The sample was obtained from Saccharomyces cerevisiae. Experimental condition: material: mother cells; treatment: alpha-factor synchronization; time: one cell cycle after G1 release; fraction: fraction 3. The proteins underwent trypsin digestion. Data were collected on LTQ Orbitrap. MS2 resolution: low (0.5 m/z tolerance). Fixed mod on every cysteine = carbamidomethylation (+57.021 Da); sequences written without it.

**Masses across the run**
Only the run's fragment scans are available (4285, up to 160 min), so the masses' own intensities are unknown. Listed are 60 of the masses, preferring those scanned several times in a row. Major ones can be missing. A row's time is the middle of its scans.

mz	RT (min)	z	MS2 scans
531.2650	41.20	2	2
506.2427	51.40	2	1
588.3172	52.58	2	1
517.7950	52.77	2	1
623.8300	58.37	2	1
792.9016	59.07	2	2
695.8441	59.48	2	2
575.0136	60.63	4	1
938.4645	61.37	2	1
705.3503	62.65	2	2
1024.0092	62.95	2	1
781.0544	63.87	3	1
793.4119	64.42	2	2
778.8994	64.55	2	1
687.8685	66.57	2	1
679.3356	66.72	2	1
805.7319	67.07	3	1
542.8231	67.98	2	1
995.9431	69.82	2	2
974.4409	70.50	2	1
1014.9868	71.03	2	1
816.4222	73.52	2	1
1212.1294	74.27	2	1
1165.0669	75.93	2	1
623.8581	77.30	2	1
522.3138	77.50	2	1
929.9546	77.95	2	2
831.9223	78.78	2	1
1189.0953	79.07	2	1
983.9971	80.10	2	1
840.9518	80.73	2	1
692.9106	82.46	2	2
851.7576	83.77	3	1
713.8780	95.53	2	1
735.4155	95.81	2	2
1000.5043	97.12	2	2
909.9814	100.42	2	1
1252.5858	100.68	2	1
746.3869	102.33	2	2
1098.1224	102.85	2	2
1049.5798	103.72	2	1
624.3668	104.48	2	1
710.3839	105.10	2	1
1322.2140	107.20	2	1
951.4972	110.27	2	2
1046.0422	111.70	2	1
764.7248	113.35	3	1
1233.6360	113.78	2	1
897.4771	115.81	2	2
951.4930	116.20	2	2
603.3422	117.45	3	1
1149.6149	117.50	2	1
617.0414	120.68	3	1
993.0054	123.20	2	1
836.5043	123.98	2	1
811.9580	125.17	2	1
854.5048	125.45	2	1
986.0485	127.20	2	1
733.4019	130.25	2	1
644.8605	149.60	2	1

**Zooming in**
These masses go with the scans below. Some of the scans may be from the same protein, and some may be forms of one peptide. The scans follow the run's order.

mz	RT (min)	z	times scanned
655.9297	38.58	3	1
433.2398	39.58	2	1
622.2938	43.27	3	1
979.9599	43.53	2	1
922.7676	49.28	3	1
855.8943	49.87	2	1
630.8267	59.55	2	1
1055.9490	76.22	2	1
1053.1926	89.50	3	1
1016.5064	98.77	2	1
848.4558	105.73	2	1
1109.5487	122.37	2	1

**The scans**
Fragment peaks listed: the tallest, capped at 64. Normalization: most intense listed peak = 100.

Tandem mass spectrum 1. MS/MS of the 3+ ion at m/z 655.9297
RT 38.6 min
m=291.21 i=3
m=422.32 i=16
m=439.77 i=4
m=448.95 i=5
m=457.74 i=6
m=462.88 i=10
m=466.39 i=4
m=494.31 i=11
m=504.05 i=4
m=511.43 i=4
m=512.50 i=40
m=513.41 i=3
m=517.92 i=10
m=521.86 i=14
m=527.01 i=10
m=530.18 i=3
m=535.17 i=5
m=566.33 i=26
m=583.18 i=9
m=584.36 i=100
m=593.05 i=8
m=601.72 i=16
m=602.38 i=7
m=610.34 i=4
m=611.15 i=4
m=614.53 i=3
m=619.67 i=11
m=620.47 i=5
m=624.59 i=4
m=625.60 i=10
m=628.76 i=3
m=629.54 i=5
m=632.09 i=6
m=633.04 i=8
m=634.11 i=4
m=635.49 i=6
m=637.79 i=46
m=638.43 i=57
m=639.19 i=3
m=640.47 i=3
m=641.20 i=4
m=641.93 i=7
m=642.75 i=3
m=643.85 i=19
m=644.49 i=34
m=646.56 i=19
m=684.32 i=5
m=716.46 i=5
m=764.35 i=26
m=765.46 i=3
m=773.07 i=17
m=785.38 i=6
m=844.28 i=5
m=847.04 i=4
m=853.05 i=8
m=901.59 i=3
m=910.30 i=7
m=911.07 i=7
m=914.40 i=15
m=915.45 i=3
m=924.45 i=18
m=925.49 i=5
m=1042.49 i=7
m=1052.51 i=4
Explained peaks:
ion	m/z
y3	422.32
b8²⁺	457.74
y7²⁺	462.88
y8-H2O²⁺	517.92
b9²⁺	521.86
y8²⁺	527.01
y4	535.17
b5	583.18
b10²⁺	601.72
y10-H2O²⁺	633.04
y10²⁺	641.93
b6	684.32
b12²⁺	716.46
y6	764.35
y6 isotope	765.46
b13²⁺	773.07
b7	785.38
y14²⁺	847.04
b14²⁺	853.05
b8	914.40
b8 isotope	915.45
y7	924.45
y7 isotope	925.49
b9	1042.49
y8	1052.51
Leading candidate: CLDHGTTEQCDNLCDK
Estimated confidence: high, 99%
Other candidates: nothing close
Source protein: Pumilio homology domain family member 4 (PUF4, P25339)

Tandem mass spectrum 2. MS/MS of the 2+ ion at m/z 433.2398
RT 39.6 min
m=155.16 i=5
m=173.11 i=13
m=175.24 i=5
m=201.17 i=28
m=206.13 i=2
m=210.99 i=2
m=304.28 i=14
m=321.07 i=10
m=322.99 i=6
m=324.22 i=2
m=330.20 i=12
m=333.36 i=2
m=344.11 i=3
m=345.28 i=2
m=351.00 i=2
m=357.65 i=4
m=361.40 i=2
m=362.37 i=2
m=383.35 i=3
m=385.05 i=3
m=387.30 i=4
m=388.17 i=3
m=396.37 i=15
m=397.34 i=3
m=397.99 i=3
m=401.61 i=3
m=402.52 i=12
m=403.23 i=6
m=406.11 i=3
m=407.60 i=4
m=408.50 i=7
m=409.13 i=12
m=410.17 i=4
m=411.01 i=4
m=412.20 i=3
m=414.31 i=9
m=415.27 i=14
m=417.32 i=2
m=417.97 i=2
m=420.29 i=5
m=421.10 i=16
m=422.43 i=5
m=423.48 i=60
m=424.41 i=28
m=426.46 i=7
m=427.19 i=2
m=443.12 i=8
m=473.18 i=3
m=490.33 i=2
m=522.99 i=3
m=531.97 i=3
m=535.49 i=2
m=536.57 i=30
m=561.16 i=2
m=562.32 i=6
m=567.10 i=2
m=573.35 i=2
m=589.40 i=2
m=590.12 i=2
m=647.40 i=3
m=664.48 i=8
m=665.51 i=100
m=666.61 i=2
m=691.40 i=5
Explained peaks:
ion	m/z
a2	173.11
b2	201.17
b3	330.20
a4	415.27
y3	423.48
b4	443.12
y4	536.57
y5-H2O	647.40
y5	665.51
y5 isotope	666.61
Leading candidate: AEEILER(+6)
Estimated confidence: fairly high, 90%
Other candidates: nothing close
Source protein: Large ribosomal subunit protein uL5A (RPL11A, P0C0W9) (or a close relative)

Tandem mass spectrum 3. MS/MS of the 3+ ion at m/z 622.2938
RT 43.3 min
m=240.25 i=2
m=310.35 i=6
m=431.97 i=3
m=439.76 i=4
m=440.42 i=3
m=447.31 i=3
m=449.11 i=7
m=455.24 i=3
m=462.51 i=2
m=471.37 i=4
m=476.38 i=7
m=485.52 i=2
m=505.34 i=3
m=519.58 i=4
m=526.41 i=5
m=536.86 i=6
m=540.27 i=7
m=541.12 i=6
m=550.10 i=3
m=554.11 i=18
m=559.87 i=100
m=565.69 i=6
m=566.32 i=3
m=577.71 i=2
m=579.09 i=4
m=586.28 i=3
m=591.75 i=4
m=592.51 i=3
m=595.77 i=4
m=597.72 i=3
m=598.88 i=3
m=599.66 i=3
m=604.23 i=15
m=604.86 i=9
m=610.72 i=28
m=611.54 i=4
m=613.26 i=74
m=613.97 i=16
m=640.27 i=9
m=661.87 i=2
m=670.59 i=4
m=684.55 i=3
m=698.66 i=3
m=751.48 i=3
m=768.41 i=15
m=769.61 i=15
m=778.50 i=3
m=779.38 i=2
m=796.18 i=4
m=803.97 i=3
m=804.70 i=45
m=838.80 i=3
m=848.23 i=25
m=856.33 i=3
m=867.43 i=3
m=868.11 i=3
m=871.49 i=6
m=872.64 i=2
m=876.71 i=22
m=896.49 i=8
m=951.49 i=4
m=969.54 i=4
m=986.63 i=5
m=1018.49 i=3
Explained peaks:
ion	m/z
b3-H2O	240.25
y2	310.35
y8²⁺	505.34
y4	526.41
y9-H2O²⁺	554.11
y14-H2O³⁺	559.87
b11-H2O²⁺	604.23
b11²⁺	613.26
y5	640.27
y6	768.41
b14²⁺	778.50
y13²⁺	804.70
y14²⁺	848.23
b8	856.33
y15²⁺	876.71
y7	896.49
b9	969.54
Leading candidate: LGSPDRDDIQQNSEYK
Estimated confidence: high, 99%
Other candidates: nothing close
Source protein: Elongator complex protein 4 (ELP4, Q02884)

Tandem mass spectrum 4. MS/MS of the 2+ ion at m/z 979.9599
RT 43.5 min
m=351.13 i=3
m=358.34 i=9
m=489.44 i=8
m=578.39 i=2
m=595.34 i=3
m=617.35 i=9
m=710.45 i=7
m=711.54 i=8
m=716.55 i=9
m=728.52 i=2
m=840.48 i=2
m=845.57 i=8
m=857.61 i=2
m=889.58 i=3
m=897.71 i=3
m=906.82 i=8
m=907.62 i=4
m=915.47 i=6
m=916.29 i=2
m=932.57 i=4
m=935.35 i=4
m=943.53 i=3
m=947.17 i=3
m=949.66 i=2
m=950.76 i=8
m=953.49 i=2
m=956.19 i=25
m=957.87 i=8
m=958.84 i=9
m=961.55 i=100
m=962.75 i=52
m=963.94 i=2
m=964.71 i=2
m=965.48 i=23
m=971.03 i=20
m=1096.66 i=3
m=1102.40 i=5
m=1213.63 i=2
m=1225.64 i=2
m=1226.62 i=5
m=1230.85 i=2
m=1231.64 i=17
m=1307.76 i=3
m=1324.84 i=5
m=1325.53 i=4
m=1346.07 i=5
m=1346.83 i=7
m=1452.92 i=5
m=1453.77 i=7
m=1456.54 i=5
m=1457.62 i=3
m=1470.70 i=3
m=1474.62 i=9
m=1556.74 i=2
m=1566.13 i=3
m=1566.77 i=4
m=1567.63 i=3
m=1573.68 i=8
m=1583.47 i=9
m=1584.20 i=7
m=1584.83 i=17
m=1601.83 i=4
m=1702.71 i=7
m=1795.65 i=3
Explained peaks:
ion	m/z
y3 or a3	358.34
y4	489.44
b5-H2O	595.34
y5	617.35
b6-H2O	710.45
b6-NH3	711.54
y6	716.55
b6	728.52
b7-NH3	840.48
y7	845.57
b7	857.61
precursor-H2O²⁺	971.03
b9-H2O	1096.66
y10-H2O	1213.63
b10-H2O	1225.64
b10-NH3	1226.62
y10	1231.64
b11-H2O	1324.84
y11	1346.83
b12-H2O	1452.92
b12-NH3	1453.77
b12	1470.70
y12	1474.62
y13-NH3	1556.74
y13	1573.68
b13-NH3	1584.83
b13	1601.83
y14	1702.71
Leading candidate: QKEVQDEQEEVQMPNK
Estimated confidence: high, 99%
Other candidates: nothing close
Source protein: Uncharacterized protein YCR016W (YCR016W, P25617)

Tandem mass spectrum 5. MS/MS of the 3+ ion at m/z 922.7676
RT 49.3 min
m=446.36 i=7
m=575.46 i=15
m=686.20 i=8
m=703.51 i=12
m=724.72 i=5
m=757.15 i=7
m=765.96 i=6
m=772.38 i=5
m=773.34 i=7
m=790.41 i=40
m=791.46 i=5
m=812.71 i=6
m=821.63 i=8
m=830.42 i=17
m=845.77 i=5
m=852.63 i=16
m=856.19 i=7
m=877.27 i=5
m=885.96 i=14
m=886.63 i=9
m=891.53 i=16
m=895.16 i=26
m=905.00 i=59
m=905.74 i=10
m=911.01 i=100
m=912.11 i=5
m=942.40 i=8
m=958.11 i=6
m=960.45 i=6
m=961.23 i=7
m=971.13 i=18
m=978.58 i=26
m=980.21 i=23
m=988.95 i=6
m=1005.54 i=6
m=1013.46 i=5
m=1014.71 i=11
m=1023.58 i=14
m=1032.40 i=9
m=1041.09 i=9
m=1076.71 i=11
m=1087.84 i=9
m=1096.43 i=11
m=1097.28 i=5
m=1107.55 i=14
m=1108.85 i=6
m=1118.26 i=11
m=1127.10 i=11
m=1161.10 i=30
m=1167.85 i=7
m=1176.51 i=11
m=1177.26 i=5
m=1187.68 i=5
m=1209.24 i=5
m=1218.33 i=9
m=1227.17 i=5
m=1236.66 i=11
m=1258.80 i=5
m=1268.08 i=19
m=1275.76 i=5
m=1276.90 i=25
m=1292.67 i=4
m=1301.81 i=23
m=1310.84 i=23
Explained peaks:
ion	m/z
y5	446.36
y6	575.46
y7	703.51
b14²⁺	765.96
y8-H2O	772.38
y8 or y15²⁺	790.41
b15-H2O²⁺	821.63
b15²⁺	830.42
y9	891.53
b16²⁺	895.16
y10-H2O	960.45
y10	978.58
b18-H2O²⁺	980.21
b19-H2O²⁺	1023.58
y19²⁺	1041.09
y20²⁺	1076.71
b20-H2O²⁺	1087.84
y11	1107.55
y21-H2O²⁺	1118.26
y21²⁺	1127.10
b21²⁺	1161.10
y22²⁺	1176.51
b11	1187.68
b22-H2O²⁺	1209.24
b22²⁺	1218.33
y12	1236.66
y24²⁺	1276.90
b12	1301.81
b25²⁺	1310.84
Leading candidate: TISIVTAEDKENTQEESTSQENGGAK
Estimated confidence: high, 99%
Other candidates: nothing close
Source protein: Nuclear protein STH1/NPS1 (STH1, P32597)

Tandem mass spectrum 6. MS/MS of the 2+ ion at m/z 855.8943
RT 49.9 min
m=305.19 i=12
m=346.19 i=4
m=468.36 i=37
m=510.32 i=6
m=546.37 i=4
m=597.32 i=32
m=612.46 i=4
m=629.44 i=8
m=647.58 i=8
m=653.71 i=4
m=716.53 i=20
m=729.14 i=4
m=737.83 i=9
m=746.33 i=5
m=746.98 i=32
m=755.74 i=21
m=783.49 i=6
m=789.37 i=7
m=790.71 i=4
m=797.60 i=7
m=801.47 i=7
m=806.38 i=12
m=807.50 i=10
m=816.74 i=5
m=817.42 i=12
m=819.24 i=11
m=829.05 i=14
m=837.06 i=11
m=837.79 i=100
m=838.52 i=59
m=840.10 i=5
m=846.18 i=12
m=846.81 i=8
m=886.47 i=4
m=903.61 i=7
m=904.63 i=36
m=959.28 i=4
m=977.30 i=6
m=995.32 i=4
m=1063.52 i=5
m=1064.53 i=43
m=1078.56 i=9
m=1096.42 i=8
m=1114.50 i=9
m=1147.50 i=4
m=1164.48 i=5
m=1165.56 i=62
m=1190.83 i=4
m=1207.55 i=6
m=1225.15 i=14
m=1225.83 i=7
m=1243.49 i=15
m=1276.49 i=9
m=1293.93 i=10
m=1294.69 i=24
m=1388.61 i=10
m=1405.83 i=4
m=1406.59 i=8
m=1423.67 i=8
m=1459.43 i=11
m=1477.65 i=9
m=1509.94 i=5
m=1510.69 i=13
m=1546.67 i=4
Explained peaks:
ion	m/z
b5	546.37
b6-H2O	629.44
b6	647.58
y6	716.53
y13-H2O²⁺	746.98
y13²⁺	755.74
b7-H2O	789.37
y14²⁺	806.38
y7	817.42
y8-H2O	886.47
y8	904.63
b9-H2O	977.30
b9	995.32
y9	1064.53
y10-H2O	1147.50
y10	1165.56
y11-H2O	1276.49
y11	1294.69
y12-H2O	1405.83
y12-NH3	1406.59
y12	1423.67
y13	1510.69
Leading candidate: VTSEETCSTLEYASK(+6)
Estimated confidence: high, 99%
Other candidates: nothing close
Source protein: Kinesin-like protein CIN8 (CIN8, P27895)

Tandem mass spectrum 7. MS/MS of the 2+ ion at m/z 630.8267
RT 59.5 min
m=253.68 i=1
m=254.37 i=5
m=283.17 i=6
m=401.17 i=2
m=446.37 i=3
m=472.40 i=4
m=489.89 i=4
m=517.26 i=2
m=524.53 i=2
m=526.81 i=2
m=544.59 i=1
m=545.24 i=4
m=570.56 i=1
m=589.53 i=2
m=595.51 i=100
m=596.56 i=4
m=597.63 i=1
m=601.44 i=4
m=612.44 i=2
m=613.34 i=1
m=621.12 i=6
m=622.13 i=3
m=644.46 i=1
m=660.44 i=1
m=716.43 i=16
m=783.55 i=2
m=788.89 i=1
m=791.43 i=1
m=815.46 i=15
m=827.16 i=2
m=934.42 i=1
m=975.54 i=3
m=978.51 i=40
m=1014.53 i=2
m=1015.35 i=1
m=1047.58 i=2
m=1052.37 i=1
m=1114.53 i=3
Explained peaks: no ion series assigned
Leading candidate: unknown

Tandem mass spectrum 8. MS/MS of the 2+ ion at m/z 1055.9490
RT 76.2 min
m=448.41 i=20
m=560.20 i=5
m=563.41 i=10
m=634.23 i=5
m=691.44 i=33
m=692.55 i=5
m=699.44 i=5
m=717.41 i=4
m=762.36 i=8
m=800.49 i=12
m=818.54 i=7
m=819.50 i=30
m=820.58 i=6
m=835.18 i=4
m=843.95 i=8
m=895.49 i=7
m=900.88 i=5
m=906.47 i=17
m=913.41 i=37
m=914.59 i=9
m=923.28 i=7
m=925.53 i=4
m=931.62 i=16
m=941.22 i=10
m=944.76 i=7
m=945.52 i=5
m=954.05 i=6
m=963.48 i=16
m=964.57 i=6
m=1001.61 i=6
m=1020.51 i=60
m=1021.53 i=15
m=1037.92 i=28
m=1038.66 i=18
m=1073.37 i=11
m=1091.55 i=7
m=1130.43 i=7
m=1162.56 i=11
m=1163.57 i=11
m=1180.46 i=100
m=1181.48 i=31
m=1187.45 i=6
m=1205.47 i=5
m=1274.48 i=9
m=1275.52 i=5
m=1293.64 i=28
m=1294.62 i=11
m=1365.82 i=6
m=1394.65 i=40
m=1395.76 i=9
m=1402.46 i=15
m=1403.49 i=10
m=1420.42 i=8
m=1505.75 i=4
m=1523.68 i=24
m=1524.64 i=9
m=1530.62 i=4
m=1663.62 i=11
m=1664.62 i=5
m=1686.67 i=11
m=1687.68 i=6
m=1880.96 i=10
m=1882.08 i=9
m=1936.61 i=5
Explained peaks:
ion	m/z
y3	448.41
a5	560.20
y4	563.41
y5	634.23
y6	691.44
y6 isotope	692.55
b6-H2O	699.44
b6	717.41
y7	762.36
b7-H2O	800.49
b7	818.54
y8	819.50
y8 isotope	820.58
y16²⁺	843.95
y9	906.47
b8-H2O	913.41
b8-H2O isotope	914.59
y17²⁺	925.53
b8	931.62
y18²⁺	954.05
y10	963.48
y10 isotope	964.57
y11	1020.51
y11 isotope	1021.53
b9-H2O	1073.37
b9	1091.55
b10-H2O	1130.43
y12-H2O	1162.56
y12-NH3	1163.57
y12	1180.46
y12 isotope	1181.48
b11-H2O	1187.45
b11	1205.47
b12-H2O	1274.48
y13	1293.64
y13 isotope	1294.62
y14	1394.65
y14 isotope	1395.76
b14-H2O	1402.46
b14-H2O isotope	1403.49
b14	1420.42
y15-H2O	1505.75
y15	1523.68
y15 isotope	1524.64
b16-H2O	1530.62
b17	1663.62
b17 isotope	1664.62
y16	1686.67
y16 isotope	1687.68
b19	1936.61
Leading candidate: GFGYYETICGGSGAGADSWR
Estimated confidence: high, 99%
Other candidates: nothing close
Source protein: 5-oxoprolinase (OXP1, P28273)

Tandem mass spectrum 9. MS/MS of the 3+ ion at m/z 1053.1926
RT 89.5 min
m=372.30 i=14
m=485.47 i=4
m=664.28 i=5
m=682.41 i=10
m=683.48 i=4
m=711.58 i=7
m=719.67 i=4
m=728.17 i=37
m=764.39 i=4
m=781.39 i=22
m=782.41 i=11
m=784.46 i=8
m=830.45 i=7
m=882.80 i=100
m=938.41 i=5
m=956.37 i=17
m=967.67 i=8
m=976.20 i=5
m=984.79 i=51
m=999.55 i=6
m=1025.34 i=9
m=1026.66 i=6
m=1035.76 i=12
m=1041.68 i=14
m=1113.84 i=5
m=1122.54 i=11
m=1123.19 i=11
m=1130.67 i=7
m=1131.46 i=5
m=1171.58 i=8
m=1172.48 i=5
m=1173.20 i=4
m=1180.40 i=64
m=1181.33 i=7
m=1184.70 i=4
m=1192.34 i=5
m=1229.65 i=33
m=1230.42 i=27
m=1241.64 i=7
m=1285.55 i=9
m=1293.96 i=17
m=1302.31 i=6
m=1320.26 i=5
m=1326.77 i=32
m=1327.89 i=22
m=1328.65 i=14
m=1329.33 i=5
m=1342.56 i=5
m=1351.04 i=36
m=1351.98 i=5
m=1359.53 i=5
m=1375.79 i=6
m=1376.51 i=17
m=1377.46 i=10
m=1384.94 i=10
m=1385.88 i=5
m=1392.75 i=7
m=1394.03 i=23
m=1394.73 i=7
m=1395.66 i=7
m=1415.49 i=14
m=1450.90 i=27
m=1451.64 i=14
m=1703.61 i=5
Explained peaks:
ion	m/z
y3	372.30
y4	485.47
b6-H2O	682.41
b6-H2O isotope	683.48
y13²⁺	728.17
b7-H2O or y21-H2O³⁺	781.39
y14²⁺	784.46
y16²⁺	882.80
y17²⁺ or b17-H2O²⁺	956.37
y26³⁺	967.67
y18²⁺	984.79
y9	999.55
b9-H2O	1025.34
y20²⁺	1122.54
y10	1130.67
y21²⁺	1180.40
b21-H2O²⁺	1192.34
y11	1229.65
y23²⁺	1293.96
y12	1326.77
y12 isotope	1327.89
y24²⁺	1351.04
b12-H2O	1376.51
b12-H2O isotope	1377.46
b25-H2O²⁺	1384.94
b25²⁺	1394.03
b12	1394.73
b12 isotope	1395.66
y25²⁺	1415.49
y26²⁺	1450.90
Leading candidate: EQAENQVDEFGFPVLKPVMNQSNALPQK
Estimated confidence: high, 99%
Other candidates: nothing close
Source protein: Cytoplasmic 60S subunit biogenesis factor REH1 (REH1, Q06709)

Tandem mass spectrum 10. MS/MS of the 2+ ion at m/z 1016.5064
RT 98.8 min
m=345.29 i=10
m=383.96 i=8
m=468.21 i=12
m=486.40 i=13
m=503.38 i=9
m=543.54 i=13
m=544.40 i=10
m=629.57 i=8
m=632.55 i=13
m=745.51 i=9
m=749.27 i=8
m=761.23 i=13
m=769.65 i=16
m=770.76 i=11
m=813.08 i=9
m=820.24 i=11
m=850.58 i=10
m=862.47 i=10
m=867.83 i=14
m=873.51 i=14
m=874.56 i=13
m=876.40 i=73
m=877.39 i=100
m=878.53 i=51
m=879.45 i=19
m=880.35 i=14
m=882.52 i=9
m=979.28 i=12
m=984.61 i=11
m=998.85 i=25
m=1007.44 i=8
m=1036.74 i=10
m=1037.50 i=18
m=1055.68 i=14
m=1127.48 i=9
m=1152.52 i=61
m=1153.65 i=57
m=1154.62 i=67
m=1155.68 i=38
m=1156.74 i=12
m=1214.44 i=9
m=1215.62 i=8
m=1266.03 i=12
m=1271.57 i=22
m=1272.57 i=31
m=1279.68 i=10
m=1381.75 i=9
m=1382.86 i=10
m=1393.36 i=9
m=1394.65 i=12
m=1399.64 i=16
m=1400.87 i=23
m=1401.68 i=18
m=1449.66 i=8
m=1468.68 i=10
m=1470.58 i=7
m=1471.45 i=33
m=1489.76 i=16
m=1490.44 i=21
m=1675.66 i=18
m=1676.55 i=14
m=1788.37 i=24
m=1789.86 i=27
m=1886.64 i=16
Explained peaks:
ion	m/z
y4-H2O	468.21
y4	486.40
b8	761.23
y7	769.65
precursor-H2O²⁺	1007.44
y10-NH3	1037.50
y11	1214.44
y11 isotope	1215.62
y12	1271.57
y13	1400.87
y13 isotope	1401.68
y14	1471.45
b15	1489.76
b17	1675.66
b17 isotope	1676.55
Leading candidate: MALSSAAEGCADVLIGEIPK
Estimated confidence: fairly high, 90%
Other candidates: nothing close
Source protein: Importin subunit beta-3 (PSE1, P32337)

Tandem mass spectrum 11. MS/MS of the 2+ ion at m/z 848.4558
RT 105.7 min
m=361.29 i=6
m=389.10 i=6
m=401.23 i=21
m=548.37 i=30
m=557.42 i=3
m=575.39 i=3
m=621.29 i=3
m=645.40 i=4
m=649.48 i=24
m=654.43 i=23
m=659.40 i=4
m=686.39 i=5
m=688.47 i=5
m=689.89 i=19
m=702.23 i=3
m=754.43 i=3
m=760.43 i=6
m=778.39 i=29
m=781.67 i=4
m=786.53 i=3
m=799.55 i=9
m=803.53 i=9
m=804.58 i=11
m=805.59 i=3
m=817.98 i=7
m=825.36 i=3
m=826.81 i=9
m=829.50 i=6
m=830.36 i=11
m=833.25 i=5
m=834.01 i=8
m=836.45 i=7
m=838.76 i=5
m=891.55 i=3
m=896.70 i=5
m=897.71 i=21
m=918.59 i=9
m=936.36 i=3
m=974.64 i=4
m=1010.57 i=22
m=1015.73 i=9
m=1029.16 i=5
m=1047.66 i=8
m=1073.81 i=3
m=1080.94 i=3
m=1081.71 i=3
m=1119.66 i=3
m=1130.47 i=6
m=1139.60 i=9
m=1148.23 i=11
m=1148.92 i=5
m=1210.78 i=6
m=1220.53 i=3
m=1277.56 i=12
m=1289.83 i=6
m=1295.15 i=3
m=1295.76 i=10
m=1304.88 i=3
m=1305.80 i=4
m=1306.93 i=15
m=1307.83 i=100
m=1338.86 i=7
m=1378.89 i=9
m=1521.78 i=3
Explained peaks:
ion	m/z
a4	361.29
b6	557.42
y11²⁺	654.43
b7	686.39
y12²⁺	689.89
b8-H2O	781.67
b8	799.55
y7	897.71
y8	1010.57
y9	1139.60
y10	1210.78
y11	1307.83
y12	1378.89
Leading candidate: IGFAPAEILETFPER(+6)
Estimated confidence: high, 99%
Other candidates: nothing close
Source protein: Bud site selection protein 14 (BUD14, P27637)

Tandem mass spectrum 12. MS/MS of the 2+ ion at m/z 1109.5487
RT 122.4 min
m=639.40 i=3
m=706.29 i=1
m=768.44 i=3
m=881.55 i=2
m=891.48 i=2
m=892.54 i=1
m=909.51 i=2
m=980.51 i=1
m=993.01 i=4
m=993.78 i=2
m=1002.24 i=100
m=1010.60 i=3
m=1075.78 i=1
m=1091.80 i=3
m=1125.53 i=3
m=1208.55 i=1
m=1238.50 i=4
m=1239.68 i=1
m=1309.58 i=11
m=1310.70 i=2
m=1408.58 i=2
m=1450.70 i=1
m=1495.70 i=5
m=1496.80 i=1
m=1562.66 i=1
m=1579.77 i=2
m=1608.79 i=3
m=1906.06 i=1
Explained peaks:
ion	m/z
y6	639.40
b7-NH3	706.29
y7	768.44
b9-H2O	891.48
b9	909.51
b10	980.51
y19-H2O²⁺	993.01
y19²⁺	1002.24
y9	1010.60
y10	1125.53
y11	1238.50
y11 isotope	1239.68
y12	1309.58
y12 isotope	1310.70
y13	1408.58
b14	1450.70
y14	1495.70
y14 isotope	1496.80
b15	1579.77
y15	1608.79
Leading candidate: TNPPSLLSVALDELESTCSGK
Estimated confidence: high, 99%
Other candidates: nothing close
Source protein: MICOS complex subunit MIC60 (MIC60, P36112)

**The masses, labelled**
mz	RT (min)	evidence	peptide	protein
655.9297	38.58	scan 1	CLDHGTTEQCDNLCDK	PUF4
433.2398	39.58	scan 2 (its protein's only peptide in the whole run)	AEEILER(+6)	RPL11A (or a close relative) (rests on one peptide)
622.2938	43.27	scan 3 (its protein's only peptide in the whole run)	LGSPDRDDIQQNSEYK	ELP4 (rests on one peptide)
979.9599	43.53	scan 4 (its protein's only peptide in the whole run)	QKEVQDEQEEVQMPNK	YCR016W (rests on one peptide)
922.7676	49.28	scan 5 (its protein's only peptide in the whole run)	TISIVTAEDKENTQEESTSQENGGAK	STH1 (rests on one peptide)
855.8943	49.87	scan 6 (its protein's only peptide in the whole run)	VTSEETCSTLEYASK(+6)	CIN8 (rests on one peptide)
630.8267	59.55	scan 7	unknown	-
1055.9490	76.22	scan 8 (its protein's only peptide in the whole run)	GFGYYETICGGSGAGADSWR	OXP1 (rests on one peptide)
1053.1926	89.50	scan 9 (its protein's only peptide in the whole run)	EQAENQVDEFGFPVLKPVMNQSNALPQK	REH1 (rests on one peptide)
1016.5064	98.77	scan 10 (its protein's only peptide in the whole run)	MALSSAAEGCADVLIGEIPK	PSE1 (rests on one peptide)
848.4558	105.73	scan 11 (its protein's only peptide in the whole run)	IGFAPAEILETFPER(+6)	BUD14 (rests on one peptide)
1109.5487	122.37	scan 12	TNPPSLLSVALDELESTCSGK	MIC60